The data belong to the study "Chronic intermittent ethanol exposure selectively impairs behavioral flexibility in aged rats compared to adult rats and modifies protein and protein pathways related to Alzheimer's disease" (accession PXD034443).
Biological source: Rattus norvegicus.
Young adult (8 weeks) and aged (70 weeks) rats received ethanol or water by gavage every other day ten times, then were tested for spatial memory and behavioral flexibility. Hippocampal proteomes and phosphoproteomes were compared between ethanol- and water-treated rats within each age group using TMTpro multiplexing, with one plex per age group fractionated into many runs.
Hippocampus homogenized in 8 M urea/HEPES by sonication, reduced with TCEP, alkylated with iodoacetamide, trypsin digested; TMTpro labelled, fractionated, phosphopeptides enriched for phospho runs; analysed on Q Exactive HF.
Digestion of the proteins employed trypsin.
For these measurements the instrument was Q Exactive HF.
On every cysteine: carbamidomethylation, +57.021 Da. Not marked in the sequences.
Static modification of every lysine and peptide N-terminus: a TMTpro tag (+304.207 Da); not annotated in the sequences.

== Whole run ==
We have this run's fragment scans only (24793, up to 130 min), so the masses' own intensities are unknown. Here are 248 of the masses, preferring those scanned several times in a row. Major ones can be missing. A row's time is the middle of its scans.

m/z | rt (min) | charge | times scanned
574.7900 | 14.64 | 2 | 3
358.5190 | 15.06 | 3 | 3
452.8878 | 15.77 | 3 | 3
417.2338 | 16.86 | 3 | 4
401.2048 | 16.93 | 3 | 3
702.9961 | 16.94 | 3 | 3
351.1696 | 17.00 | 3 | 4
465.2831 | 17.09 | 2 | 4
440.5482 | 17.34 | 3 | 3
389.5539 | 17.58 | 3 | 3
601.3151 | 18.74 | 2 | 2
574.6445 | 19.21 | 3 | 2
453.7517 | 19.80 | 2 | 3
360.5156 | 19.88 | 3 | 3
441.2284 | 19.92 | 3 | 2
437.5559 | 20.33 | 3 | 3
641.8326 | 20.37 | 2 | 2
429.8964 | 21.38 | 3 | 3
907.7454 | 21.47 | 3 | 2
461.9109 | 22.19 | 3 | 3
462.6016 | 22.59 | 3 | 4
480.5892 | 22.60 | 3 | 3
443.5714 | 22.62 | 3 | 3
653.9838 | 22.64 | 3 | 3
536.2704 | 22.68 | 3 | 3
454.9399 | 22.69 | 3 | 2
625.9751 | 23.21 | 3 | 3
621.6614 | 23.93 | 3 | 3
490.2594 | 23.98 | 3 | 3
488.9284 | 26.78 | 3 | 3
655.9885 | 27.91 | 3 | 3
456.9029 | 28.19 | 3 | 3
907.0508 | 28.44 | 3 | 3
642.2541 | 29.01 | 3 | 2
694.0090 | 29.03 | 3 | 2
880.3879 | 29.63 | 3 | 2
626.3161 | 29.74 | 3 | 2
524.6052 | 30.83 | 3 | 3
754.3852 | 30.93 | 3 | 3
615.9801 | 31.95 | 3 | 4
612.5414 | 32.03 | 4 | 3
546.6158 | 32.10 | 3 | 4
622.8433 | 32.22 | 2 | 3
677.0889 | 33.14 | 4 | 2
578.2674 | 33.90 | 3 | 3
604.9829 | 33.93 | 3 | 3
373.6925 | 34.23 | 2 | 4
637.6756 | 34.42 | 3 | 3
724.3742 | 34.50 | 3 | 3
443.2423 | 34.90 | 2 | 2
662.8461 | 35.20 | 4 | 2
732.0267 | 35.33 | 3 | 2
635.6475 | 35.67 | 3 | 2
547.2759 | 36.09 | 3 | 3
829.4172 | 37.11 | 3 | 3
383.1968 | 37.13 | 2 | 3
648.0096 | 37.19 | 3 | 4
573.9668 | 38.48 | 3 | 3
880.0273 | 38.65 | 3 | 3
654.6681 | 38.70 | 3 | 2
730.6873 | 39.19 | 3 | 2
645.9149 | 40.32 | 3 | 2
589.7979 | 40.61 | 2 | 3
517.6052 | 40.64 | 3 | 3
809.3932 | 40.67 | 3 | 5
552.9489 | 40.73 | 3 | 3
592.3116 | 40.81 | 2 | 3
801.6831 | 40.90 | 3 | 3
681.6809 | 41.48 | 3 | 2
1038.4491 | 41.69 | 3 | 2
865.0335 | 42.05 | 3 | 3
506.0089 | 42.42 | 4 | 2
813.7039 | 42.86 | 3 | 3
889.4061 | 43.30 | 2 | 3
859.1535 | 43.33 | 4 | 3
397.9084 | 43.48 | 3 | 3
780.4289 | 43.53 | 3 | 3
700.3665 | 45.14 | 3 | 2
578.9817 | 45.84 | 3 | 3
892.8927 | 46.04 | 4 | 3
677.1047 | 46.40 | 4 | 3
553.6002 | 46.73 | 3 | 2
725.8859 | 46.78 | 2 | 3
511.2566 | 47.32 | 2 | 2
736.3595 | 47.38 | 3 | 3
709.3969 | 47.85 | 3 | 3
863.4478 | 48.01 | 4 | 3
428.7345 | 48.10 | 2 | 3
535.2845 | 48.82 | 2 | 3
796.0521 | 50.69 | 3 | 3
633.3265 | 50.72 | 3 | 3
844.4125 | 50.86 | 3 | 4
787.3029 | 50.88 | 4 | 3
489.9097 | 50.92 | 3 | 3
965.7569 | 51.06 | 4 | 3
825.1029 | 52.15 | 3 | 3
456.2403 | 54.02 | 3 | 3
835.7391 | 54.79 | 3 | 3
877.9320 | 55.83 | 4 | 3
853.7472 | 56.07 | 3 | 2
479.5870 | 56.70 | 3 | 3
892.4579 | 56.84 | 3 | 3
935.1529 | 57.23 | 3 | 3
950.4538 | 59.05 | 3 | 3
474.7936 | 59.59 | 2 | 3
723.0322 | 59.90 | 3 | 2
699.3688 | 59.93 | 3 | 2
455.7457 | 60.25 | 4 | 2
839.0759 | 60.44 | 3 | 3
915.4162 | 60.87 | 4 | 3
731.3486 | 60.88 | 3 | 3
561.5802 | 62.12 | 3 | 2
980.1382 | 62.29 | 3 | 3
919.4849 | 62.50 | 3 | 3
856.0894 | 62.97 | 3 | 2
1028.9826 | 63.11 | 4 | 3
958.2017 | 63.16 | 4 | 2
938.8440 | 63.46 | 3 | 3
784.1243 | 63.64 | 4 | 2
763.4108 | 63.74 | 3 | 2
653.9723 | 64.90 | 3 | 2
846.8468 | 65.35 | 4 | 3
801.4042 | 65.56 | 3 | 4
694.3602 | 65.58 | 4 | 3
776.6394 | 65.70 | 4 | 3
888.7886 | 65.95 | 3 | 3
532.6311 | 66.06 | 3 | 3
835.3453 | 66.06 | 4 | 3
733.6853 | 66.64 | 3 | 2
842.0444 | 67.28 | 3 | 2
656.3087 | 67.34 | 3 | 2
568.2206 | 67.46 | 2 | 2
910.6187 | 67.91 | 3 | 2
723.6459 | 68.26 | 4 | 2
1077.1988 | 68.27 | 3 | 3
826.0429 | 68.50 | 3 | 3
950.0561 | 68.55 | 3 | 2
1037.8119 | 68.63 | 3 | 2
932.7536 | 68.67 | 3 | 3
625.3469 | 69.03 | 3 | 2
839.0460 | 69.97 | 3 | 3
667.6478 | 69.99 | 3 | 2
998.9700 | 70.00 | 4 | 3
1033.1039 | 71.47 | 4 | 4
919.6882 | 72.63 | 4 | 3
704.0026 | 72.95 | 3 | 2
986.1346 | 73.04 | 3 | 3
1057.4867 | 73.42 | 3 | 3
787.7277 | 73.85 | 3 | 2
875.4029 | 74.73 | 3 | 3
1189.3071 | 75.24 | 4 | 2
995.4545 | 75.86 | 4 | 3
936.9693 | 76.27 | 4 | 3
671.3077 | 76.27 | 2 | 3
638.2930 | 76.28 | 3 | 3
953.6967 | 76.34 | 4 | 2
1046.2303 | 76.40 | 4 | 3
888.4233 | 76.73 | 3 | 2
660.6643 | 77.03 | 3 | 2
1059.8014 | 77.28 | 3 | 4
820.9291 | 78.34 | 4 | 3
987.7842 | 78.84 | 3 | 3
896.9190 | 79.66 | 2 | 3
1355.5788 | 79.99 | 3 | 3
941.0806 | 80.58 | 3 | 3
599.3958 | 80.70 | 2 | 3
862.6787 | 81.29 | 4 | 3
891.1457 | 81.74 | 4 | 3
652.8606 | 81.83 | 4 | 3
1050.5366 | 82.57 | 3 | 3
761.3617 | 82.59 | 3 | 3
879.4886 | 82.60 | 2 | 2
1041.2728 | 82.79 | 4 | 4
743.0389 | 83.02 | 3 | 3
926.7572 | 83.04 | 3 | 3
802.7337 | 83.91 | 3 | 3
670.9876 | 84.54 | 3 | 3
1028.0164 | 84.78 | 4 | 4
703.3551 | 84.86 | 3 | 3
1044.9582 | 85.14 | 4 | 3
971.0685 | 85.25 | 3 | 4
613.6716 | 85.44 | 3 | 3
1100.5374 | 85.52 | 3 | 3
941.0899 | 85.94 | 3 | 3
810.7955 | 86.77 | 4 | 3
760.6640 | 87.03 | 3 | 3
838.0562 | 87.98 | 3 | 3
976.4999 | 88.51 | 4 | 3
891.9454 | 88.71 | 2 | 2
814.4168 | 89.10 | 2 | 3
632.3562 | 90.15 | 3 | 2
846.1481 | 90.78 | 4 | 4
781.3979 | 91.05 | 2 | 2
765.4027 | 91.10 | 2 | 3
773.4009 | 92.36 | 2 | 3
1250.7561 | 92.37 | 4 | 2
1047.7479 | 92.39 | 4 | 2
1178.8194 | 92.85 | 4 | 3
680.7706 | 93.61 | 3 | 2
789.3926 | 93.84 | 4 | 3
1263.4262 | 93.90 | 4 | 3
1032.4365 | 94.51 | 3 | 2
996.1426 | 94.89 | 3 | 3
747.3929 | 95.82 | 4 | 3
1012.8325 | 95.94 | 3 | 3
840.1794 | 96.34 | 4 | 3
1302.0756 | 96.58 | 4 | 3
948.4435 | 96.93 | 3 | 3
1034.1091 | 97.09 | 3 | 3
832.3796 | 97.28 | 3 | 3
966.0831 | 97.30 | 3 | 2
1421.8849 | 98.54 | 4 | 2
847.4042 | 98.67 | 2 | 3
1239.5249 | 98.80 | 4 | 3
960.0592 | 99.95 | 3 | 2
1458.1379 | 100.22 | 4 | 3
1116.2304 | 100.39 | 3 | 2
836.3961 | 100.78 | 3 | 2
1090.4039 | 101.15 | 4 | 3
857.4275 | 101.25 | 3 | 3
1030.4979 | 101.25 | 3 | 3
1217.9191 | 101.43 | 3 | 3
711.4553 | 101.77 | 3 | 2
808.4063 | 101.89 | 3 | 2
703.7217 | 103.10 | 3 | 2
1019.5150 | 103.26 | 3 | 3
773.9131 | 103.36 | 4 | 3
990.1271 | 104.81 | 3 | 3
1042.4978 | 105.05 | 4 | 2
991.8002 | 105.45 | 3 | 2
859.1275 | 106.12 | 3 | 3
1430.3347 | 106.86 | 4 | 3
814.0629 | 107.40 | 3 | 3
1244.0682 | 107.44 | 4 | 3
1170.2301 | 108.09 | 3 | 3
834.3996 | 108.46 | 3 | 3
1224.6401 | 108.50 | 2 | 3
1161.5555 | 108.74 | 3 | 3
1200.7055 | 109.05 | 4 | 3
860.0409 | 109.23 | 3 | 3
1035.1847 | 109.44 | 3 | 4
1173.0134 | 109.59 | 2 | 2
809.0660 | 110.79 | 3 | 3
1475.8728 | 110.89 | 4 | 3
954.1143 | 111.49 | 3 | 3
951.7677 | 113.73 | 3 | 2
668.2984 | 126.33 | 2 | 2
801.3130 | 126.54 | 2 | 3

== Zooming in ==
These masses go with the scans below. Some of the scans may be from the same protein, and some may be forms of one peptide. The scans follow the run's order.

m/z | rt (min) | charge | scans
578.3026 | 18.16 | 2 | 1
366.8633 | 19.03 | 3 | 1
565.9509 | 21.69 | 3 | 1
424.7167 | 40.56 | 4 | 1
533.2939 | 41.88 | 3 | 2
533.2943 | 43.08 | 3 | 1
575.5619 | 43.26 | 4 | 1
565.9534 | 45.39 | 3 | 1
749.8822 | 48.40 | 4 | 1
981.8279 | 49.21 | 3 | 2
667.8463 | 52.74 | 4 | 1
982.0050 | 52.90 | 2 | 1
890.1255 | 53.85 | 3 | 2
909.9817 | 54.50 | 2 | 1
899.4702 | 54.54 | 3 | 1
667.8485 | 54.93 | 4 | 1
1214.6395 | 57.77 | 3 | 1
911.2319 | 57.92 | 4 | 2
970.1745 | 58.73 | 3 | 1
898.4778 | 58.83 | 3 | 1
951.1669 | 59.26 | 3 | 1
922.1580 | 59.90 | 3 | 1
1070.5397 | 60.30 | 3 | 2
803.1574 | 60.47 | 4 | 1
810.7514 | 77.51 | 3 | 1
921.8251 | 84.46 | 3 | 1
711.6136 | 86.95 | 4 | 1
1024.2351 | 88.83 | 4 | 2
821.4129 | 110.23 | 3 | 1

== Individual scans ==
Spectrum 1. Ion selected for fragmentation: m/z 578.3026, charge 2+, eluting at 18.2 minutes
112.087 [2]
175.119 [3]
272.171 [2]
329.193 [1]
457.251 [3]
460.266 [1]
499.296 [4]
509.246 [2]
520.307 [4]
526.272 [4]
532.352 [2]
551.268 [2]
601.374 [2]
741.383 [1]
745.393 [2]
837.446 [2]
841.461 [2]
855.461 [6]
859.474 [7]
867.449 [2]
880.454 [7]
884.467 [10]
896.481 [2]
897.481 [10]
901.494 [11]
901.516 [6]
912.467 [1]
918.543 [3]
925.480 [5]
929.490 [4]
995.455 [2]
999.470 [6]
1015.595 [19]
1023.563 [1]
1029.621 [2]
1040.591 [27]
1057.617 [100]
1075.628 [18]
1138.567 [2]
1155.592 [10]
Best hit: ARS[+79.9663]QGPR
Est. probability: 90%
Fragment assignments: 112.087 -> imm(R-NH3), 175.119 -> y1, 272.171 -> y2, 329.193 -> y3, 457.251 -> y4, 526.272 -> y5-H3PO4, 532.352 -> b2, 601.374 -> b3-H3PO4, 1155.592 -> precursor

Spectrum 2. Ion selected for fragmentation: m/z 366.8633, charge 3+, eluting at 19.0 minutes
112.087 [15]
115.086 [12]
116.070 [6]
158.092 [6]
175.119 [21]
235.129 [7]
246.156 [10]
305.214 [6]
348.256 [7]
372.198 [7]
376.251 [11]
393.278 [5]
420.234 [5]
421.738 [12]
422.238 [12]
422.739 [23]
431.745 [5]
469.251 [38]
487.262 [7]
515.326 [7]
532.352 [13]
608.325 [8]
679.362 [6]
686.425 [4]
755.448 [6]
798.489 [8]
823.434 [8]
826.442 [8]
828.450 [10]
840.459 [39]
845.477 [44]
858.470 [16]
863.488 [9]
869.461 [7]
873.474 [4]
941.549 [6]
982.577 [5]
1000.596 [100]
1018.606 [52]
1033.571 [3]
Best hit: ARPGS[+79.9663]AR
Est. probability: 95%
Fragment assignments: 112.087 -> imm(R-NH3), 158.092 -> y1-NH3, 175.119 -> y1, 235.129 -> y5-H3PO4++, 246.156 -> y2, 305.214 -> intact tag, 348.256 -> a1, 372.198 -> y4-H3PO4, 376.251 -> b1, 469.251 -> y5-H3PO4, 515.326 -> b2-NH3, 532.352 -> b2, 686.425 -> b4, 755.448 -> b5-H3PO4

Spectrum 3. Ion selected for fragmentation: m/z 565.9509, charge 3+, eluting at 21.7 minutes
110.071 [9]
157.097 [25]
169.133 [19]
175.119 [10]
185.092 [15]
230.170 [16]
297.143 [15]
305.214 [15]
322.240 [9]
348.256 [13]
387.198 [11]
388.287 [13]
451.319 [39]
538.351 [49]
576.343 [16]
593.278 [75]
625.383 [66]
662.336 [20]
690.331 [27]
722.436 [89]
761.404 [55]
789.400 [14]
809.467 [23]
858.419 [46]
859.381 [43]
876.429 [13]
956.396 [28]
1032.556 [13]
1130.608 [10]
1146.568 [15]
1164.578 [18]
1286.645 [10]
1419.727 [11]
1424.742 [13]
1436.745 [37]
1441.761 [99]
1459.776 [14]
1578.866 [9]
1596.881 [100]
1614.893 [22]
Best hit: AT[+79.9663]TDNSPSSK
Est. probability: 55%
Lower-ranked matches: ATT[+79.9663]DNSPSSK (confidence 45%)
Fragment assignments (best match): 305.214 -> intact tag, 348.256 -> a1, 451.319 -> y1, 538.351 -> y2, 625.383 -> y3, 722.436 -> y4, 789.400 -> b5-H3PO4, 809.467 -> y5, 876.429 -> b6-H3PO4, 956.396 -> b6-H2O

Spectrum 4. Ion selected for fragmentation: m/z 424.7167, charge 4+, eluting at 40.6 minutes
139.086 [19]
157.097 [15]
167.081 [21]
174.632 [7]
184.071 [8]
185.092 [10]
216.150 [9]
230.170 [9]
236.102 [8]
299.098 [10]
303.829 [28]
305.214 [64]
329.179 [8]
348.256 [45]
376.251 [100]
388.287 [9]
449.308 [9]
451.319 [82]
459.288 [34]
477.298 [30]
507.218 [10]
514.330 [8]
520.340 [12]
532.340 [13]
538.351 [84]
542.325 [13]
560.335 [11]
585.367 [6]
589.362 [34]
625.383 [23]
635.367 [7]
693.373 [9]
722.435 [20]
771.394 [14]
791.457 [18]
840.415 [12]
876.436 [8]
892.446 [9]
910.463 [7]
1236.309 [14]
Best hit: ATTDNS[+79.9663]PSSK
Est. probability: 98%
Fragment assignments: 157.097 -> PS-CO internal, 167.081 -> PS-H2O internal, 185.092 -> PS internal, 305.214 -> intact tag, 348.256 -> a1, 376.251 -> b1, 449.308 -> a2, 451.319 -> y1, 459.288 -> b2-H2O, 477.298 -> b2, 520.340 -> y2-H2O, 538.351 -> y2, 560.335 -> b3-H2O, 625.383 -> y3, 693.373 -> b4, 722.435 -> y4, 791.457 -> y5-H3PO4, 876.436 -> b6-H3PO4

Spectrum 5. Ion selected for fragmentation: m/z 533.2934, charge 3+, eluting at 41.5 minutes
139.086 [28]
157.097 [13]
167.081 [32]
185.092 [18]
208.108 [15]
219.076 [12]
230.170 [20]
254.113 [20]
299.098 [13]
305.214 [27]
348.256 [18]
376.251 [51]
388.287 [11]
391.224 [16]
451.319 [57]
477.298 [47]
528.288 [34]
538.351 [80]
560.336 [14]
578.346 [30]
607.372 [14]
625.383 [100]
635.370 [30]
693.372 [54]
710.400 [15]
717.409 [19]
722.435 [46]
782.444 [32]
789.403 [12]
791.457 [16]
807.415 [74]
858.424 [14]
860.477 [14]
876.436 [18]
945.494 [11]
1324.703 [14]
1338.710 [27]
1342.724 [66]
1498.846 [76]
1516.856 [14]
Compared with scan 4, this peptide measures about 97.98 Da lighter. Shared peaks include that scan's b1, b2, b4, y1, y2, y3 and y4.
Best hit: ATTDNS[-18.0106]PSSK
Est. probability: 90%
Fragment assignments: 139.086 -> S[-18.0106]P-CO internal, 157.097 -> PS-CO internal, 167.081 -> S[-18.0106]P internal, 185.092 -> PS internal, 254.113 -> S[-18.0106]PS internal, 299.098 -> DNS[-18.0106] internal, 305.214 -> intact tag, 348.256 -> a1, 376.251 -> b1, 451.319 -> y1, 477.298 -> b2, 538.351 -> y2, 560.336 -> b3-H2O, 578.346 -> b3, 607.372 -> y3-H2O, 625.383 -> y3, 693.372 -> b4, 722.435 -> y4, 789.403 -> b5-H2O, 791.457 -> y5, 807.415 -> b5, 858.424 -> b6-H2O, 876.436 -> b6

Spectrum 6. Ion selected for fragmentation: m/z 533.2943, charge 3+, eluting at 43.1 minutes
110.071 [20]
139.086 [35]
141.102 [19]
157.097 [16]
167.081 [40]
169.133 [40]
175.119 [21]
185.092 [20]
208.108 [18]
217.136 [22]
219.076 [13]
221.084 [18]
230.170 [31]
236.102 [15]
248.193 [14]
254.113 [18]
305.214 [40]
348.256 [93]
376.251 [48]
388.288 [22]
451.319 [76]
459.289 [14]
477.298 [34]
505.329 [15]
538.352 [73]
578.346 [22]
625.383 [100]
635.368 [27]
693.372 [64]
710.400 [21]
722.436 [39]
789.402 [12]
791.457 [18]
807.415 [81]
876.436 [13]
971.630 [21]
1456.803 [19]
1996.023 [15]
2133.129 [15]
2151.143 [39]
The same precursor as scan 5, but 2 min later. Shared peaks include scan 5's b4, b5, b6, y1, y2, y3, y4 and y5.
Best hit: ATTDNS[-18.0106]PSSK
Est. probability: 90%
Fragment assignments: 139.086 -> S[-18.0106]P-CO internal, 157.097 -> PS-CO internal, 167.081 -> S[-18.0106]P internal, 185.092 -> PS internal, 236.102 -> S[-18.0106]PS-H2O internal, 254.113 -> S[-18.0106]PS internal, 305.214 -> intact tag, 348.256 -> a1, 376.251 -> b1, 451.319 -> y1, 459.289 -> b2-H2O, 477.298 -> b2, 538.352 -> y2, 578.346 -> b3, 625.383 -> y3, 693.372 -> b4, 722.436 -> y4, 789.402 -> b5-H2O, 791.457 -> y5, 807.415 -> b5, 876.436 -> b6

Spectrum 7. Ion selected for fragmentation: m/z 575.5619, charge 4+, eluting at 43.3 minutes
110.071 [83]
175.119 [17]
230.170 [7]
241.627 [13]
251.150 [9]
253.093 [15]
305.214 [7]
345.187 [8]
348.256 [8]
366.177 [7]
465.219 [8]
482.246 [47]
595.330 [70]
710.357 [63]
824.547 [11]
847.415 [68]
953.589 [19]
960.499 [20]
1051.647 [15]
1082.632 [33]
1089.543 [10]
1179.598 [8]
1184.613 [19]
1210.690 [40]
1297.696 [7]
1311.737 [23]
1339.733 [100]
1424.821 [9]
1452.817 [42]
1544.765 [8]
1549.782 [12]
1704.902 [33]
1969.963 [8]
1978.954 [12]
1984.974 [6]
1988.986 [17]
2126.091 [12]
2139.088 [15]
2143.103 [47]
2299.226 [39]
Best hit: SKEEQELHDIHS[-18.0106]TR
Est. probability: 55%
Lower-ranked matches: SKEEQELHDIHST[-18.0106]R (confidence 35%)
Fragment assignments (best match): 110.071 -> imm(H), 175.119 -> y1, 241.627 -> y4++, 251.150 -> LH internal, 253.093 -> HD internal, 305.214 -> intact tag, 345.187 -> y3, 366.177 -> LHD internal, 465.219 -> y4-NH3, 482.246 -> y4, 595.330 -> y5, 710.357 -> y6, 824.547 -> b2, 847.415 -> y7, 953.589 -> b3, 960.499 -> y8, 1082.632 -> b4, 1089.543 -> y9, 1210.690 -> b5, 1311.737 -> a6, 1339.733 -> b6, 1424.821 -> a7, 1452.817 -> b7, 1704.902 -> b9, 2299.226 -> precursor

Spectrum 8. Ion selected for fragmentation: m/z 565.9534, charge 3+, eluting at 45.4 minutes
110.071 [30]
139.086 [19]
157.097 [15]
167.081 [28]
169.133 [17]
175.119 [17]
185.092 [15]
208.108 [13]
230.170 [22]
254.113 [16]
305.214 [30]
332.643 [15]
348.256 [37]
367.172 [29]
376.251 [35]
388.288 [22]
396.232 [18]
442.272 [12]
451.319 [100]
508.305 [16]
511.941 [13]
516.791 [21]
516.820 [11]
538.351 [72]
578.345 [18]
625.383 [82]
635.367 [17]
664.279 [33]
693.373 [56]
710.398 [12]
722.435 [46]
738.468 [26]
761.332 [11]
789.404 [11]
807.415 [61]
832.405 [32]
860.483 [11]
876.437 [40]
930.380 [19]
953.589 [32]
Same neutral mass as scan 4, in a different charge state, but 5 min later. The peaks in common include scan 4's b1, b4, y1, y2, y3 and y4.
Best hit: ATTDNS[+79.9663]PSSK
Est. probability: 99%
Fragment assignments: 157.097 -> PS-CO internal, 167.081 -> PS-H2O internal, 185.092 -> PS internal, 305.214 -> intact tag, 348.256 -> a1, 376.251 -> b1, 396.232 -> y5-H3PO4++, 451.319 -> y1, 538.351 -> y2, 578.345 -> b3, 625.383 -> y3, 693.373 -> b4, 722.435 -> y4, 789.404 -> b5-H2O, 807.415 -> b5, 876.437 -> b6-H3PO4

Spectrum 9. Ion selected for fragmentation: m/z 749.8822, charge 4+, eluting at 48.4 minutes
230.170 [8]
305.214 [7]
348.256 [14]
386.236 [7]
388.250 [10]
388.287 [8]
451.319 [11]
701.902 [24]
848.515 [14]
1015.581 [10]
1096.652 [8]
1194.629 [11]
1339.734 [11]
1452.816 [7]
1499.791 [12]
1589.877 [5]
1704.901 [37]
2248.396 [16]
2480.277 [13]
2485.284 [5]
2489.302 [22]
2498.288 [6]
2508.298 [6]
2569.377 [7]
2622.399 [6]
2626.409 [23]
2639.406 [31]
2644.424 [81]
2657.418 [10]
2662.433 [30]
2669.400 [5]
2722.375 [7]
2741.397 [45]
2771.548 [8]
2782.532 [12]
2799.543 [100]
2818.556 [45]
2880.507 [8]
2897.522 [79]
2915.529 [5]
Best hit: SKEEQELHDIHS[+79.9663]TRS[+79.9663]K
Est. probability: 40%
Lower-ranked matches: SKEEQELHDIHST[+79.9663]RS[+79.9663]K (confidence 25%); SKEEQELHDIHS[+79.9663]T[+79.9663]RSK (confidence 25%)
Fragment assignments (best match): 305.214 -> intact tag, 451.319 -> y1, 1194.629 -> y7-H3PO4, 1339.734 -> b6, 1452.816 -> b7, 1589.877 -> b8, 1704.901 -> b9

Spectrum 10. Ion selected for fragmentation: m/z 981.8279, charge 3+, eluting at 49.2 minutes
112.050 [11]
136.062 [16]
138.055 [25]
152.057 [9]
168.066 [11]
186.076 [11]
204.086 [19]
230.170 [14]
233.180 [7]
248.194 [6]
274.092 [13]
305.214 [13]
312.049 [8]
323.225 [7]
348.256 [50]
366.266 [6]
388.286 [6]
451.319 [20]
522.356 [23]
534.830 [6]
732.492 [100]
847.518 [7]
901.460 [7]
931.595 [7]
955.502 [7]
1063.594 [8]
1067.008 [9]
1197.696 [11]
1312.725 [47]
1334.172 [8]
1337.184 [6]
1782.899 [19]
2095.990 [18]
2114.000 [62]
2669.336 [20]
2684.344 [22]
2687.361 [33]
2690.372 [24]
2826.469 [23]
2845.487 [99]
Best hit: GHKHEDGTQS[+79.9663]DSEDPLAK
Est. probability: 60%
Lower-ranked matches: GHKHEDGT[+79.9663]QSDSEDPLAK (confidence 35%)
Fragment assignments (best match): 305.214 -> intact tag, 451.319 -> y1, 522.356 -> y2, 534.830 -> b4++, 732.492 -> y4, 847.518 -> y5, 931.595 -> b3, 1063.594 -> y7, 1197.696 -> b5, 1312.725 -> b6, 1782.899 -> b11-H3PO4, 2114.000 -> b14-H3PO4

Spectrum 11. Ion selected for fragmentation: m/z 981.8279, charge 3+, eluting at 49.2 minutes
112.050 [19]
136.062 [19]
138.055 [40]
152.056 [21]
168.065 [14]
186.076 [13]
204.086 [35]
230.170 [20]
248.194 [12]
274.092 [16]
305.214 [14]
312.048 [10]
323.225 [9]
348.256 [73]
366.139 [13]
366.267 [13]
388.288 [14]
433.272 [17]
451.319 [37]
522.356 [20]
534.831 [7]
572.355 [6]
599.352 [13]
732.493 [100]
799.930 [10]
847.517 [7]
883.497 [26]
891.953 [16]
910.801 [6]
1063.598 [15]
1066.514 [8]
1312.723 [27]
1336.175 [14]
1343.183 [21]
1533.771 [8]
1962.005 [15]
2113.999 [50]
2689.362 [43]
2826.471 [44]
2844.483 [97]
Best hit: GHKHEDGTQS[+79.9663]DSEDPLAK
Est. probability: 95%
Fragment assignments: 305.214 -> intact tag, 451.319 -> y1, 522.356 -> y2, 534.831 -> b4++, 599.352 -> b5++, 732.493 -> y4, 799.930 -> b9++, 847.517 -> y5, 891.953 -> b11-H3PO4++, 1063.598 -> y7, 1312.723 -> b6, 1533.771 -> y12-H3PO4, 2113.999 -> b14-H3PO4

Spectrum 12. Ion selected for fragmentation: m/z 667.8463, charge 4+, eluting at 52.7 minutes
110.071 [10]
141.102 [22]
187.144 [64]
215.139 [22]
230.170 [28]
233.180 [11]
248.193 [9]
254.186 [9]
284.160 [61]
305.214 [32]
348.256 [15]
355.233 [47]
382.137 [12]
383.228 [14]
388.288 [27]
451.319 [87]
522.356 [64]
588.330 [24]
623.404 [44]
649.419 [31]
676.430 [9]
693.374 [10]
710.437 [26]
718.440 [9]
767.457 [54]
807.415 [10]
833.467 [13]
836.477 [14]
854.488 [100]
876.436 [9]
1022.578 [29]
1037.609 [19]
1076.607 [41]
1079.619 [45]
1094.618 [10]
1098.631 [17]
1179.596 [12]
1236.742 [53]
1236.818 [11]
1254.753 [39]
Against scan 8, the neutral mass is about 972.52 Da heavier. The peaks in common include scan 8's b4, b5 and y1.
Best hit: ATTDNS[+79.9663]PSSKAEDGPAK
Est. probability: 80%
Lower-ranked matches: ATTDNSPS[+79.9663]SKAEDGPAK (confidence 5%)
Fragment assignments (best match): 305.214 -> intact tag, 348.256 -> a1, 451.319 -> y1, 522.356 -> y2, 676.430 -> y4, 693.374 -> b4, 807.415 -> b5, 876.436 -> b6-H3PO4

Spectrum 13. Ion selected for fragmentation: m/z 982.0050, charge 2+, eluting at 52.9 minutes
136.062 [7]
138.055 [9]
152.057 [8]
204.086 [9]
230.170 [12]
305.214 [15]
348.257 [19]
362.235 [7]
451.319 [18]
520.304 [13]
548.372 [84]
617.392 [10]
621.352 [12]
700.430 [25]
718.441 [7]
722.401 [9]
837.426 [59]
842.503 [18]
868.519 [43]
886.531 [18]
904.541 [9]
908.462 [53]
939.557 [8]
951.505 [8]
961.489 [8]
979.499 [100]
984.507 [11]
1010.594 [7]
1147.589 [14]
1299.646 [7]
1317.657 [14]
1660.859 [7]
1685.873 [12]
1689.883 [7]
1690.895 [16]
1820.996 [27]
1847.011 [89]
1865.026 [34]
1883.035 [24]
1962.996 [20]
Best hit: GSATTDAAPATS[+79.9663]PK
Est. probability: 98%
Fragment assignments: 305.214 -> intact tag, 362.235 -> b1, 451.319 -> y1, 520.304 -> b3, 548.372 -> y2, 617.392 -> y3-H3PO4, 621.352 -> b4, 718.441 -> y4-H3PO4, 722.401 -> b5, 837.426 -> b6, 886.531 -> y6-H3PO4, 908.462 -> b7, 951.505 -> a8, 961.489 -> b8-H2O, 979.499 -> b8, 984.507 -> y6, 1147.589 -> b10, 1317.657 -> b12-H3PO4, 1962.996 -> precursor

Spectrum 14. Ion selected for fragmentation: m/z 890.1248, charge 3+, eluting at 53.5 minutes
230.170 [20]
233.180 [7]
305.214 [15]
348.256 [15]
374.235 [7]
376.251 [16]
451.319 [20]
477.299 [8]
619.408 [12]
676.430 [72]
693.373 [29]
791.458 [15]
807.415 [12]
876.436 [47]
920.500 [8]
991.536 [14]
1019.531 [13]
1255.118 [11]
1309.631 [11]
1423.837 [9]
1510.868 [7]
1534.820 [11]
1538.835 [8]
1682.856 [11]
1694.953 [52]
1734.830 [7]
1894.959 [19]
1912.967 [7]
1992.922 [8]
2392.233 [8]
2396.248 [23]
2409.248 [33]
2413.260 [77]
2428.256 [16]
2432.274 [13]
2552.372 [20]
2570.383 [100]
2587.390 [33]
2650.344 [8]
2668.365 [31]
Relative to scan 8, this peptide measures about 972.51 Da heavier. The peaks in common include scan 8's b1, b4, b5 and y1. Shifted by that mass: that scan's y2 to 1510.868 (y9 here), y4 to 1694.953 (y11 here).
Best hit: ATTDNS[+79.9663]PSSKAEDGPAK
Est. probability: 98%
Fragment assignments: 305.214 -> intact tag, 348.256 -> a1, 376.251 -> b1, 451.319 -> y1, 477.299 -> b2, 619.408 -> y3, 676.430 -> y4, 693.373 -> b4, 791.458 -> y5, 807.415 -> b5, 876.436 -> b6-H3PO4, 920.500 -> y6, 991.536 -> y7, 1423.837 -> y8, 1510.868 -> y9, 1694.953 -> y11, 1894.959 -> b13-H3PO4, 1992.922 -> b13, 2668.365 -> precursor

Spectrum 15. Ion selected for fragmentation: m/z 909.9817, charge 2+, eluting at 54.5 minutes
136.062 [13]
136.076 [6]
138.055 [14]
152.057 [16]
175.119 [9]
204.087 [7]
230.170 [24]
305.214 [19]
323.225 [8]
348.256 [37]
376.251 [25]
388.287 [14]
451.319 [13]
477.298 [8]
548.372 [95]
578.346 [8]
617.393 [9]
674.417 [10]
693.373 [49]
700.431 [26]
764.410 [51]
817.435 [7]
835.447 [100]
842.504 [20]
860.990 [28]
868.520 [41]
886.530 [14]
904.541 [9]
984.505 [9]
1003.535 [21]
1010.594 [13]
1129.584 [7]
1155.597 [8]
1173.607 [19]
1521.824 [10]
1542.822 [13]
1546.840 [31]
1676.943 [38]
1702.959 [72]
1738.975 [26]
Compared with scan 13, this peptide measures about 144.05 Da lighter. The peaks in common include that scan's y1, y2 and y6. Shifted by that mass: scan 13's b3 to 376.251 (b1 here), b4 to 477.298 (b2 here), b5 to 578.346 (b3 here), b6 to 693.373 (b4 here), b7 to 764.410 (b5 here).
Best hit: ATTDAAPATS[+79.9663]PK
Est. probability: 98%
Fragment assignments: 305.214 -> intact tag, 348.256 -> a1, 376.251 -> b1, 451.319 -> y1, 477.298 -> b2, 548.372 -> y2, 578.346 -> b3, 617.393 -> y3-H3PO4, 693.373 -> b4, 764.410 -> b5, 817.435 -> b6-H2O, 835.447 -> b6, 860.990 -> precursor-H3PO4++, 886.530 -> y6-H3PO4, 984.505 -> y6, 1003.535 -> b8, 1173.607 -> b10-H3PO4

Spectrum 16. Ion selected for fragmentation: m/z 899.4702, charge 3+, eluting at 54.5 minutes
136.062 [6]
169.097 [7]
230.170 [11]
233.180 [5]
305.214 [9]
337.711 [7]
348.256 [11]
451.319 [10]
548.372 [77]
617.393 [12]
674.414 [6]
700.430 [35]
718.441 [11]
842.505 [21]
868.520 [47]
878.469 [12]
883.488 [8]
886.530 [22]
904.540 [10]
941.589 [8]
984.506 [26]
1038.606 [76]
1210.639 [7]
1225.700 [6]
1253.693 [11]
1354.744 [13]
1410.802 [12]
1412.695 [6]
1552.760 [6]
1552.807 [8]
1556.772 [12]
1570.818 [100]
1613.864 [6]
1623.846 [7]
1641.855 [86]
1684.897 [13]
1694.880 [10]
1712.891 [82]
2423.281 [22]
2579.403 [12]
Relative to scan 13, this peptide measures about 733.39 Da heavier. Shared peaks include that scan's y1, y2 and y6. Moved by the same mass: scan 13's b3 to 1253.693 (b7 here), b4 to 1354.744 (b8 here), b6 to 1570.818 (b10 here), b7 to 1641.855 (b11 here), b8 to 1712.891 (b12 here).
Best hit: KEGDGSATTDAAPATS[+79.9663]PK
Est. probability: 98%
Fragment assignments: 169.097 -> AP internal, 305.214 -> intact tag, 451.319 -> y1, 548.372 -> y2, 617.393 -> y3-H3PO4, 718.441 -> y4-H3PO4, 886.530 -> y6-H3PO4, 984.506 -> y6, 1038.606 -> b4, 1225.700 -> a7, 1253.693 -> b7, 1354.744 -> b8, 1552.807 -> b10-H2O, 1570.818 -> b10, 1613.864 -> a11, 1623.846 -> b11-H2O, 1641.855 -> b11, 1684.897 -> a12, 1694.880 -> b12-H2O, 1712.891 -> b12

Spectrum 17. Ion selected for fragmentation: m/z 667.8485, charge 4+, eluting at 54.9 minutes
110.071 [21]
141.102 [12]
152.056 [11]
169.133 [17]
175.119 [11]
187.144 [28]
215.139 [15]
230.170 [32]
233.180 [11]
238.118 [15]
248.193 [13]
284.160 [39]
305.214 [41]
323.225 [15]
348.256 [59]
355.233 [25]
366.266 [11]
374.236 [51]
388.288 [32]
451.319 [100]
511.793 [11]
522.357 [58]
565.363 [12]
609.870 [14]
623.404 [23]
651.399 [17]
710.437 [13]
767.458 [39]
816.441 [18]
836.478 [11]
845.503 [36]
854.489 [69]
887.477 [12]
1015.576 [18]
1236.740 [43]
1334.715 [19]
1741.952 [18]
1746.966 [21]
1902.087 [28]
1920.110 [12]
Best hit: ATTDNS[+79.9663]PSSKAEDGPAK
Est. probability: 40%
Lower-ranked matches: AT[+79.9663]TDNSPSSKAEDGPAK (confidence 10%); ATT[+79.9663]DNSPSSKAEDGPAK (confidence 10%)
Fragment assignments (best match): 305.214 -> intact tag, 348.256 -> a1, 451.319 -> y1, 522.357 -> y2

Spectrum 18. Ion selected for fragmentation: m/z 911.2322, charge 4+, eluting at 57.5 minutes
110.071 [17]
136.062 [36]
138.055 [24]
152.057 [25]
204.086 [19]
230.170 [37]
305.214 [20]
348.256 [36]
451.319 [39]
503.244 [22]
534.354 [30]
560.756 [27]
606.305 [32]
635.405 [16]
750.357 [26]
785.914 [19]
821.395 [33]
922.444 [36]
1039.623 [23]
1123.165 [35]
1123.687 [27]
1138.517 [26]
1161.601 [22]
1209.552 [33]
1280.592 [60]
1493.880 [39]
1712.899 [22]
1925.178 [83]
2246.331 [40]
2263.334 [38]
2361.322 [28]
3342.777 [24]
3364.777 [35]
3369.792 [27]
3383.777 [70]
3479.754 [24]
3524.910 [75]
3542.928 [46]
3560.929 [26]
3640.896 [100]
Against scan 16, this peptide measures about 945.51 Da heavier. The peaks in common include that scan's b12 and y1. Shifted by that mass: that scan's y2 to 1493.880 (y8 here).
Best hit: KEGDGSATTDAAPATS[+79.9663]PKAEEPSK
Est. probability: 55%
Lower-ranked matches: KEGDGSATTDAAPAT[+79.9663]SPKAEEPSK (confidence 5%)
Fragment assignments (best match): 305.214 -> intact tag, 451.319 -> y1, 635.405 -> y3, 785.914 -> b10++, 1493.880 -> y8, 1712.899 -> b12

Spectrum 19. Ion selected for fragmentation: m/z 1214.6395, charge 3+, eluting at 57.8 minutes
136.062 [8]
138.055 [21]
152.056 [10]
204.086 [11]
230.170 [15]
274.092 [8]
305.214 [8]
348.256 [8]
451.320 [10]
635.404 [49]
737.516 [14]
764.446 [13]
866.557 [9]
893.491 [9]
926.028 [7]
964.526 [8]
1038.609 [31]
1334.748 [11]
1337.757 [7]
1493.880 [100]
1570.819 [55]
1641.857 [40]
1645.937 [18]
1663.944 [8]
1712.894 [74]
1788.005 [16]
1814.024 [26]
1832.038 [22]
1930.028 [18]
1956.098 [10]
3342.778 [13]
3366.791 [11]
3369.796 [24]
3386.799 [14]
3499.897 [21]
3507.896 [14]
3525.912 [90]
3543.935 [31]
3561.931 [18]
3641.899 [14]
Compared with scan 16, the neutral mass is about 945.51 Da heavier. The peaks in common include scan 16's b4, b10, b11, b12 and y1. Shifted by that mass: scan 16's y2 to 1493.880 (y8 here), y6 to 1930.028 (y12 here).
Best hit: KEGDGSATTDAAPATS[+79.9663]PKAEEPSK
Est. probability: 95%
Fragment assignments: 305.214 -> intact tag, 451.320 -> y1, 635.404 -> y3, 737.516 -> b1, 764.446 -> y4, 866.557 -> b2, 893.491 -> y5, 964.526 -> y6, 1038.609 -> b4, 1493.880 -> y8, 1570.819 -> b10, 1641.857 -> b11, 1663.944 -> y10-H3PO4, 1712.894 -> b12, 1832.038 -> y12-H3PO4, 1930.028 -> y12, 3641.899 -> precursor

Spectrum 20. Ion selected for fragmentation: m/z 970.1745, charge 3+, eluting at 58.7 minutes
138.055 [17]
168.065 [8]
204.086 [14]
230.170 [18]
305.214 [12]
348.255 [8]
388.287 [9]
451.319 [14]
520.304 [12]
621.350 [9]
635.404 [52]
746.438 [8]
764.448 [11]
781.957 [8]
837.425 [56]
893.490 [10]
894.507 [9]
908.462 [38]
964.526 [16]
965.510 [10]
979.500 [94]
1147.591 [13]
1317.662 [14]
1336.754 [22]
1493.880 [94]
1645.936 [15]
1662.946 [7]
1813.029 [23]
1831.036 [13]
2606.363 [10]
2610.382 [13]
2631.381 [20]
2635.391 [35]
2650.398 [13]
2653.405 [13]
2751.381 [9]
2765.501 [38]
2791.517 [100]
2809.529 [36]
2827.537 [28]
Compared with scan 19, the neutral mass is about 733.39 Da lighter. The peaks in common include scan 19's y1, y3, y4, y5, y6 and y8. Moved by the same mass: that scan's b10 to 837.425 (b6 here), b11 to 908.462 (b7 here), b12 to 979.500 (b8 here).
Best hit: GSATTDAAPATS[+79.9663]PKAEEPSK
Est. probability: 98%
Fragment assignments: 305.214 -> intact tag, 451.319 -> y1, 520.304 -> b3, 621.350 -> b4, 635.404 -> y3, 746.438 -> y4-H2O, 764.448 -> y4, 781.957 -> y9-H3PO4++, 837.425 -> b6, 893.490 -> y5, 908.462 -> b7, 964.526 -> y6, 965.510 -> y12++, 979.500 -> b8, 1147.591 -> b10, 1317.662 -> b12-H3PO4, 1493.880 -> y8

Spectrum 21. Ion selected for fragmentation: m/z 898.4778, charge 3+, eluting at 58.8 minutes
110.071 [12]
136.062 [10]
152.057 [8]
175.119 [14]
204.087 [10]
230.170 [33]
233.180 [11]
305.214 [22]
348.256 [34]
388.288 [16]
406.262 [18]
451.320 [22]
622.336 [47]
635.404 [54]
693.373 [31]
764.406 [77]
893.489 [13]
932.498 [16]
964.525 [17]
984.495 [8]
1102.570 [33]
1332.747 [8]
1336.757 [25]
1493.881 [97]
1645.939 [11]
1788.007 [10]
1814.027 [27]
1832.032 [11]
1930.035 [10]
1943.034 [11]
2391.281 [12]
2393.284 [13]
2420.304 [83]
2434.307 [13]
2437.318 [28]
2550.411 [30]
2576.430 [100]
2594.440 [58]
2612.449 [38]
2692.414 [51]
Compared with scan 20, the neutral mass is about 215.09 Da lighter. Recurring here: that scan's y1, y3, y5, y6 and y8. Moved by the same mass: that scan's b4 to 406.262 (b1 here), b6 to 622.336 (b3 here), b7 to 693.373 (b4 here), b8 to 764.406 (b5 here), b10 to 932.498 (b7 here).
Best hit: TTDAAPATS[+79.9663]PKAEEPSK
Est. probability: 90%
Lower-ranked matches: TTDAAPAT[+79.9663]SPKAEEPSK (confidence 10%)
Fragment assignments (best match): 305.214 -> intact tag, 406.262 -> b1, 451.320 -> y1, 622.336 -> b3, 635.404 -> y3, 693.373 -> b4, 764.406 -> b5, 893.489 -> y5, 932.498 -> b7, 964.525 -> y6, 1102.570 -> b9-H3PO4, 1493.881 -> y8

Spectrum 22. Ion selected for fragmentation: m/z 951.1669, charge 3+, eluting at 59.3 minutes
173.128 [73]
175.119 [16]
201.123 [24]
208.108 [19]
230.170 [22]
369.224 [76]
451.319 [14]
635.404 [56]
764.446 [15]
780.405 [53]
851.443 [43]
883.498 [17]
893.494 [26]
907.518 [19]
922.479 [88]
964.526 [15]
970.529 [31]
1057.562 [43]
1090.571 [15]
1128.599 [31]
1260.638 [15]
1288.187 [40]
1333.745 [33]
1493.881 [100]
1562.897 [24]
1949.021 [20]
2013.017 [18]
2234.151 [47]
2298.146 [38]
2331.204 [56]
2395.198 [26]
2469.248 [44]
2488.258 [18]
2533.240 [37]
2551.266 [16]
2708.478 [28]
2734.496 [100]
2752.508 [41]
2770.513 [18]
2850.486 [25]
Relative to scan 20, the neutral mass is about 57.02 Da lighter. The peaks in common include that scan's y1, y3, y4, y5, y6 and y8. Shifted by that mass: that scan's b6 to 780.405 (b5 here), b7 to 851.443 (b6 here), b8 to 922.479 (b7 here), b10 to 1090.571 (b9 here).
Best hit: SATTDAAPATS[+79.9663]PKAEEPSK
Est. probability: 95%
Fragment assignments: 451.319 -> y1, 635.404 -> y3, 764.446 -> y4, 780.405 -> b5, 851.443 -> b6, 893.494 -> y5, 922.479 -> b7, 964.526 -> y6, 1090.571 -> b9, 1260.638 -> b11-H3PO4, 1493.881 -> y8, 1562.897 -> y9-H3PO4

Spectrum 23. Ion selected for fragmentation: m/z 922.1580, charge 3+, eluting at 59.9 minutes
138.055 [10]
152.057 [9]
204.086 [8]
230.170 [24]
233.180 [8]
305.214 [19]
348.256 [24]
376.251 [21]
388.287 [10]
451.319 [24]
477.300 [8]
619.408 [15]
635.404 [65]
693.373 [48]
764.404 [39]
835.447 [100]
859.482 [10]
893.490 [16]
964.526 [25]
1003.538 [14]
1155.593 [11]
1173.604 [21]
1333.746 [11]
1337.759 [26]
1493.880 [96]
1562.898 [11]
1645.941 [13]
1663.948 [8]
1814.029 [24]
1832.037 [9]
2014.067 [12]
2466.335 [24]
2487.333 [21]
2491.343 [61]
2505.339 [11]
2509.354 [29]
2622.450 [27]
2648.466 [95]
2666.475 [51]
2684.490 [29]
Relative to scan 21, the neutral mass is about 71.04 Da heavier. Recurring here: scan 21's y1, y3, y5, y6 and y8. Moved by the same mass: scan 21's b1 to 477.300 (b2 here), b3 to 693.373 (b4 here), b4 to 764.404 (b5 here), b5 to 835.447 (b6 here), b7 to 1003.538 (b8 here).
Best hit: ATTDAAPATS[+79.9663]PKAEEPSK
Est. probability: 98%
Fragment assignments: 305.214 -> intact tag, 348.256 -> a1, 376.251 -> b1, 451.319 -> y1, 477.300 -> b2, 635.404 -> y3, 693.373 -> b4, 764.404 -> b5, 835.447 -> b6, 859.482 -> PKAEE internal, 893.490 -> y5, 964.526 -> y6, 1003.538 -> b8, 1173.604 -> b10-H3PO4, 1493.880 -> y8, 1562.898 -> y9-H3PO4, 1663.948 -> y10-H3PO4, 1832.037 -> y12-H3PO4

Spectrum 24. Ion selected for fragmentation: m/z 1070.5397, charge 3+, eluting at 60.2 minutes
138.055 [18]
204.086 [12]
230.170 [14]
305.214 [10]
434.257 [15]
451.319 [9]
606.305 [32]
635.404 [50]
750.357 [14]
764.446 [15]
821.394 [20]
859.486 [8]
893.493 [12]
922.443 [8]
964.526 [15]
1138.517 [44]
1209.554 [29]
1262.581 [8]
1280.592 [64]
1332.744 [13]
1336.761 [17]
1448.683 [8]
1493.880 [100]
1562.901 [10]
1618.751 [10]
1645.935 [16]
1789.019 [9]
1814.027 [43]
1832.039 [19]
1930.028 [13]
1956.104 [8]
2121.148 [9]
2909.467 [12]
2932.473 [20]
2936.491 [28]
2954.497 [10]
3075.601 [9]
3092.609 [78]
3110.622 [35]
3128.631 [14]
Relative to scan 20, the neutral mass is about 301.10 Da heavier. Recurring here: scan 20's y1, y3, y4, y5, y6 and y8. Moved by the same mass: scan 20's b3 to 821.394 (b6 here), b4 to 922.443 (b7 here), b6 to 1138.517 (b9 here), b7 to 1209.554 (b10 here), b8 to 1280.592 (b11 here).
Best hit: EGDGSATTDAAPATS[+79.9663]PKAEEPSK
Est. probability: 98%
Fragment assignments: 305.214 -> intact tag, 434.257 -> b1, 451.319 -> y1, 606.305 -> b3, 635.404 -> y3, 750.357 -> b5, 764.446 -> y4, 821.394 -> b6, 859.486 -> PKAEE internal, 893.493 -> y5, 922.443 -> b7, 964.526 -> y6, 1138.517 -> b9, 1209.554 -> b10, 1262.581 -> b11-H2O, 1280.592 -> b11, 1448.683 -> b13, 1493.880 -> y8, 1562.901 -> y9-H3PO4, 1618.751 -> b15-H3PO4, 1832.039 -> y12-H3PO4, 1930.028 -> y12

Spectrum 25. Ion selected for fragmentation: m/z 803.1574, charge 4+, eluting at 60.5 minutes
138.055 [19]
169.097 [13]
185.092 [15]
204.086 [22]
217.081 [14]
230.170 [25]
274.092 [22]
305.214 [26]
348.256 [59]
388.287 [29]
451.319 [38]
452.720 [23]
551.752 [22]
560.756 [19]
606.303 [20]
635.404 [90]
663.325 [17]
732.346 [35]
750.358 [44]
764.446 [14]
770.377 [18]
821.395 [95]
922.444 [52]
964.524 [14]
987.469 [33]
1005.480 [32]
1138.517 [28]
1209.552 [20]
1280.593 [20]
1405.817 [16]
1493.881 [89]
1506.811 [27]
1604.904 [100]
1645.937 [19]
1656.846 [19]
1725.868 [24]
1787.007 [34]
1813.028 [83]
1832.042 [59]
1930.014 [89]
Same neutral mass as scan 24, in a different charge state and at about the same time. Shared peaks include scan 24's b10, b11, y1, y3, y4, y6, y8 and y12.
Best hit: EGDGSATTDAAPATS[+79.9663]PKAEEPSK
Est. probability: 90%
Lower-ranked matches: EGDGSATTDAAPAT[+79.9663]SPKAEEPSK (confidence 10%)
Fragment assignments (best match): 169.097 -> AP internal, 185.092 -> PS internal, 217.081 -> TD internal, 305.214 -> intact tag, 451.319 -> y1, 606.303 -> b3, 635.404 -> y3, 663.325 -> b4, 732.346 -> b5-H2O, 750.358 -> b5, 764.446 -> y4, 821.395 -> b6, 922.444 -> b7, 964.524 -> y6, 1005.480 -> b8-H2O, 1138.517 -> b9, 1209.552 -> b10, 1280.593 -> b11, 1493.881 -> y8, 1832.042 -> y12-H3PO4, 1930.014 -> y12

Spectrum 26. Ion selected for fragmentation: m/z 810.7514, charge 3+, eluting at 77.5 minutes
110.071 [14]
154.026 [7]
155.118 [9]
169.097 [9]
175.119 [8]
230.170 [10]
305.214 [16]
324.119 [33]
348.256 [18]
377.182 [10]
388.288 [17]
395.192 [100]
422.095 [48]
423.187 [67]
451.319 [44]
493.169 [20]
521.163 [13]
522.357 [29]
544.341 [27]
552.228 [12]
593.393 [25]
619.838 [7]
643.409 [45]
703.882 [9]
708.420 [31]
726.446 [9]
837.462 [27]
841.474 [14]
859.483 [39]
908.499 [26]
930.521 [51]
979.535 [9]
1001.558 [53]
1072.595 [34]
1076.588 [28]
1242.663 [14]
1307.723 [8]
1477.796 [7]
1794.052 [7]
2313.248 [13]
Best hit: PAAVTDAAATT[+79.9663]PAAEDAAK
Est. probability: 75%
Lower-ranked matches: PAAVTDAAAT[+79.9663]TPAAEDAAK (confidence 20%)
Fragment assignments (best match): 169.097 -> PA internal, 305.214 -> intact tag, 451.319 -> y1, 522.357 -> y2, 544.341 -> b3, 593.393 -> y3, 643.409 -> b4, 708.420 -> y4, 726.446 -> b5-H2O, 837.462 -> y5, 841.474 -> b6-H2O, 859.483 -> b6, 908.499 -> y6, 930.521 -> b7, 979.535 -> y7, 1001.558 -> b8, 1072.595 -> b9, 1076.588 -> y8

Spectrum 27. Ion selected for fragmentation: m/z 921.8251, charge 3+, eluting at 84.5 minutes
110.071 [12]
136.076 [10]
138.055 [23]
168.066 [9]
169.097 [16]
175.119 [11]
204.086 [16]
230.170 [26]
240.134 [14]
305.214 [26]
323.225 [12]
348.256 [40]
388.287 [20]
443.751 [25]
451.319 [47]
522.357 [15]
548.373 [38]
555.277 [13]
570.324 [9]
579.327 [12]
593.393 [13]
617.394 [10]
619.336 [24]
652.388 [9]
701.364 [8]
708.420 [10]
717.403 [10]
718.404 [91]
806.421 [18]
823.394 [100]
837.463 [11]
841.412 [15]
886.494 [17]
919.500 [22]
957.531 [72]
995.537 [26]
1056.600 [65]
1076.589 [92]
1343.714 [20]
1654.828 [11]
Best hit: QADVPAAVTDAAATTPAAEDAAK
Est. probability: 99%
Fragment assignments: 169.097 -> PA internal, 240.134 -> PAA internal, 305.214 -> intact tag, 451.319 -> y1, 522.357 -> y2, 555.277 -> PAAVTD internal, 593.393 -> y3, 619.336 -> b3, 708.420 -> y4, 718.404 -> b4, 837.463 -> y5, 886.494 -> b6, 957.531 -> b7, 1056.600 -> b8, 1076.589 -> y8, 1343.714 -> b11

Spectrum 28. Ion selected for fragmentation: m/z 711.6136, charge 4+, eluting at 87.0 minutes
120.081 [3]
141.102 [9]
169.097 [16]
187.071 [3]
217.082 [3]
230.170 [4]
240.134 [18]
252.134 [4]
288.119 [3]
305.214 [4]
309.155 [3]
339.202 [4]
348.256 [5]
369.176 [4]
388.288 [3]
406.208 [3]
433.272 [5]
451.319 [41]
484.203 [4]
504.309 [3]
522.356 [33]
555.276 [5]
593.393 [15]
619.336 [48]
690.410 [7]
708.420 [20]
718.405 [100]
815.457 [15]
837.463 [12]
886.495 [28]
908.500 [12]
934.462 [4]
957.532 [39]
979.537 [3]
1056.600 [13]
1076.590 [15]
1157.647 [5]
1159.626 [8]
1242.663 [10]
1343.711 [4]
Relative to scan 27, the neutral mass is about 79.97 Da heavier. Recurring here: scan 27's b8, b11, y1, y2, y3, y4, y5 and y8.
Best hit: QADVPAAVTDAAATT[+79.9663]PAAEDAAK
Est. probability: 90%
Lower-ranked matches: QADVPAAVTDAAAT[+79.9663]TPAAEDAAK (confidence 5%)
Fragment assignments (best match): 141.102 -> PA-CO internal, 169.097 -> PA internal, 187.071 -> AD internal, 217.082 -> TD internal, 240.134 -> PAA internal, 288.119 -> TDA internal, 305.214 -> intact tag, 339.202 -> VPAA internal, 369.176 -> PAAE internal, 433.272 -> b1, 451.319 -> y1, 484.203 -> PAAED internal, 504.309 -> b2, 522.356 -> y2, 555.276 -> PAAVTD internal, 593.393 -> y3, 619.336 -> b3, 690.410 -> y4-H2O, 708.420 -> y4, 718.405 -> b4, 815.457 -> b5, 837.463 -> y5, 886.495 -> b6, 908.500 -> y6, 957.532 -> b7, 979.537 -> y7, 1056.600 -> b8, 1076.590 -> y8, 1157.647 -> b9, 1159.626 -> y9-H3PO4, 1343.711 -> b11

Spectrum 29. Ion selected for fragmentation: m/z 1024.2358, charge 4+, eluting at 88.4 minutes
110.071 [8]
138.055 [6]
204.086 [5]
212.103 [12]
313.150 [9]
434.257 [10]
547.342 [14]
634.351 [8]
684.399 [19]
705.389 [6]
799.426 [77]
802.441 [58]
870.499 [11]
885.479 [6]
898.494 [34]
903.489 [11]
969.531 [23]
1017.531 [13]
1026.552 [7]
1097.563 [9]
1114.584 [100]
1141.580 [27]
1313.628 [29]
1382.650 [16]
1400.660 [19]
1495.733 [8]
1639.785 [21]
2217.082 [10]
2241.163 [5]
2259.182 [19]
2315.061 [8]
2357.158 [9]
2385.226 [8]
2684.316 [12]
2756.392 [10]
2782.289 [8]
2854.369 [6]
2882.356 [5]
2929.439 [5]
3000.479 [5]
Best hit: EIHDVAGDGDSLGS[+79.9663]PGPTRS[+79.9663]PSLGNVPNTPASTISAR
Est. probability: 80%
Lower-ranked matches: EIHDVAGDGDSLGS[+79.9663]PGPTRSPS[+79.9663]LGNVPNTPASTISAR (confidence 10%); EIHDVAGDGDSLGS[+79.9663]PGPT[+79.9663]RSPSLGNVPNTPASTISAR (confidence 5%)
Fragment assignments (best match): 110.071 -> imm(H), 212.103 -> PN internal, 313.150 -> PNT internal, 434.257 -> b1, 547.342 -> b2, 634.351 -> y6, 684.399 -> b3, 705.389 -> y7, 799.426 -> b4, 802.441 -> y8, 870.499 -> a5, 885.479 -> y9-H2O, 898.494 -> b5, 903.489 -> y9, 969.531 -> b6, 1017.531 -> y10, 1026.552 -> b7, 1097.563 -> y11-NH3, 1114.584 -> y11, 1141.580 -> b8, 1313.628 -> b10, 1382.650 -> b11-H2O, 1400.660 -> b11, 1495.733 -> b12-H2O, 1639.785 -> b14-H3PO4, 2259.182 -> y23-H3PO4, 2315.061 -> b20-H3PO4, 2357.158 -> y23, 2882.356 -> b26-H3PO4

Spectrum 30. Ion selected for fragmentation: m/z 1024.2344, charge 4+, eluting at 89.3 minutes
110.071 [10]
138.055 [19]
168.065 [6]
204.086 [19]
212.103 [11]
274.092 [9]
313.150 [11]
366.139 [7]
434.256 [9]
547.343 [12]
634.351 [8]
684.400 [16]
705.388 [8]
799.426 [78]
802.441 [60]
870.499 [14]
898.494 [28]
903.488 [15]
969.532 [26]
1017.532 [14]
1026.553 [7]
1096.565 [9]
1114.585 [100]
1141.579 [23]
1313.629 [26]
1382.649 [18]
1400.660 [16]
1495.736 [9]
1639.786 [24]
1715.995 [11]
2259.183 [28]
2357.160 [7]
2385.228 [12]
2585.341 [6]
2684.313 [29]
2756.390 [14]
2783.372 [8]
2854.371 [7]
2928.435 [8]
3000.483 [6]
Best hit: EIHDVAGDGDSLGS[+79.9663]PGPTRS[+79.9663]PSLGNVPNTPASTISAR
Est. probability: 60%
Lower-ranked matches: EIHDVAGDGDSLGS[+79.9663]PGPTRSPS[+79.9663]LGNVPNTPASTISAR (confidence 15%); EIHDVAGDGDSLGS[+79.9663]PGPT[+79.9663]RSPSLGNVPNTPASTISAR (confidence 5%)
Fragment assignments (best match): 110.071 -> imm(H), 212.103 -> PN internal, 313.150 -> PNT internal, 434.256 -> b1, 547.343 -> b2, 634.351 -> y6, 684.400 -> b3, 705.388 -> y7, 799.426 -> b4, 802.441 -> y8, 870.499 -> a5, 898.494 -> b5, 903.488 -> y9, 969.532 -> b6, 1017.532 -> y10, 1026.553 -> b7, 1096.565 -> y11-H2O, 1114.585 -> y11, 1141.579 -> b8, 1313.629 -> b10, 1382.649 -> b11-H2O, 1400.660 -> b11, 1495.736 -> b12-H2O, 1639.786 -> b14-H3PO4, 2259.183 -> y23-H3PO4, 2357.160 -> y23

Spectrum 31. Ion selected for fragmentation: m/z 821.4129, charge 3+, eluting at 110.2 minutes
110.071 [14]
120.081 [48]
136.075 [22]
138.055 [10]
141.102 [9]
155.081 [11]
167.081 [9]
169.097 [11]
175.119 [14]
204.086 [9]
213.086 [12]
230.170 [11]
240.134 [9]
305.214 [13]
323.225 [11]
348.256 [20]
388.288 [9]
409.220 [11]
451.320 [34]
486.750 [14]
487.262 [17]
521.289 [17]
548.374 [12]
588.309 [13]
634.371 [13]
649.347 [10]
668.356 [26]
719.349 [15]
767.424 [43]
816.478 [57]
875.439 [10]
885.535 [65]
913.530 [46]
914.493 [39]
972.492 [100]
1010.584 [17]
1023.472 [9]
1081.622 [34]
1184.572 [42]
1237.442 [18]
Best hit: ESLLS[+79.9663]PPAVPDPGVMTPGSAR
Est. probability: 99%
Fragment assignments: 141.102 -> PA-CO internal, 155.081 -> PG internal, 169.097 -> PA internal, 175.119 -> y1, 213.086 -> PD internal, 305.214 -> intact tag, 486.750 -> y10++, 487.262 -> y5, 521.289 -> b2, 588.309 -> y6, 634.371 -> b3, 719.349 -> y7, 816.478 -> b5-H3PO4, 875.439 -> y9, 913.530 -> b6-H3PO4, 972.492 -> y10, 1010.584 -> b7-H3PO4, 1081.622 -> b8-H3PO4, 1184.572 -> y12

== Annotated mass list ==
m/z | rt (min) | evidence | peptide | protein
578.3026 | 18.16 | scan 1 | ARS[+79.9663]QGPR | Cep170b
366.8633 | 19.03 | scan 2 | ARPGS[+79.9663]AR | Cep170b
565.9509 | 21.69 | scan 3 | AT[+79.9663]TDNSPSSK (site uncertain) | Gap43
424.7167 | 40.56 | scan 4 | ATTDNS[+79.9663]PSSK | Gap43
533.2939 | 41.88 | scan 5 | ATTDNS[-18.0106]PSSK | Gap43
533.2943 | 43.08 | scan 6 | ATTDNS[-18.0106]PSSK | Gap43
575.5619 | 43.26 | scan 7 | SKEEQELHDIHS[-18.0106]TR (site uncertain) | Gpm6a
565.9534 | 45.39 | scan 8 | ATTDNS[+79.9663]PSSK | Gap43
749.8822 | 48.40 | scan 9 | SKEEQELHDIHS[+79.9663]TRS[+79.9663]K (site uncertain) | Gpm6a
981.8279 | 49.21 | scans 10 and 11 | GHKHEDGTQS[+79.9663]DSEDPLAK | Cep170b
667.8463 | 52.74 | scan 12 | ATTDNS[+79.9663]PSSKAEDGPAK (site uncertain) | Gap43
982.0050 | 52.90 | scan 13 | GSATTDAAPATS[+79.9663]PK | Gap43
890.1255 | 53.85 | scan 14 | ATTDNS[+79.9663]PSSKAEDGPAK | Gap43
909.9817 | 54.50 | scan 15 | ATTDAAPATS[+79.9663]PK | Gap43
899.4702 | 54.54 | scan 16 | KEGDGSATTDAAPATS[+79.9663]PK | Gap43
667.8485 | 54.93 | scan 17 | ATTDNS[+79.9663]PSSKAEDGPAK (only a guess) | Gap43, if the peptide is right
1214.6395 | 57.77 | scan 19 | KEGDGSATTDAAPATS[+79.9663]PKAEEPSK | Gap43
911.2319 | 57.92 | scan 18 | KEGDGSATTDAAPATS[+79.9663]PKAEEPSK (uncertain) | Gap43, if the peptide is right
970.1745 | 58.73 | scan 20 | GSATTDAAPATS[+79.9663]PKAEEPSK | Gap43
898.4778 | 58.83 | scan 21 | TTDAAPATS[+79.9663]PKAEEPSK (site uncertain) | Gap43
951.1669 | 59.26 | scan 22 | SATTDAAPATS[+79.9663]PKAEEPSK | Gap43
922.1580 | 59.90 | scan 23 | ATTDAAPATS[+79.9663]PKAEEPSK | Gap43
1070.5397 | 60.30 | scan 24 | EGDGSATTDAAPATS[+79.9663]PKAEEPSK | Gap43
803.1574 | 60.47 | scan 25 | EGDGSATTDAAPATS[+79.9663]PKAEEPSK (site uncertain) | Gap43
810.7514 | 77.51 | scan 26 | PAAVTDAAATT[+79.9663]PAAEDAAK (site uncertain) | Gap43
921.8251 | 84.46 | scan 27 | QADVPAAVTDAAATTPAAEDAAK | Gap43
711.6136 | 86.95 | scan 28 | QADVPAAVTDAAATT[+79.9663]PAAEDAAK (site uncertain) | Gap43
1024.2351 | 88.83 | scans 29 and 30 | EIHDVAGDGDSLGS[+79.9663]PGPTRS[+79.9663]PSLGNVPNTPASTISAR (site uncertain) | Cep170b
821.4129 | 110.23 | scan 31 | ESLLS[+79.9663]PPAVPDPGVMTPGSAR | Cep170b

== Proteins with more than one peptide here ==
- Scans 1, 2, 10, 11, 29, 30 and 31: 5 peptides of Centrosomal protein 170B (Cep170b, D4A1G8). These scans cover residues 351-368, 977-997, 1224-1230, 1281-1287 and 1328-1364 of its 1575 residues.
- Scans 3, 4, 5, 6, 8, 12, 13, 14, 15, 16, 19, 20, 21, 22, 23, 24, 25, 26, 27 and 28: 13 peptides of Neuromodulin (Gap43, P07936). These scans cover residues 81-104, 137-153 and 158-180 of its 226 residues. Scans 17 and 18 may belong here too.
- Scans 7 and 9: 2 peptides of Neuronal membrane glycoprotein M6-a (Gpm6a, Q812E9). These scans cover residues 256-271 of its 278 residues.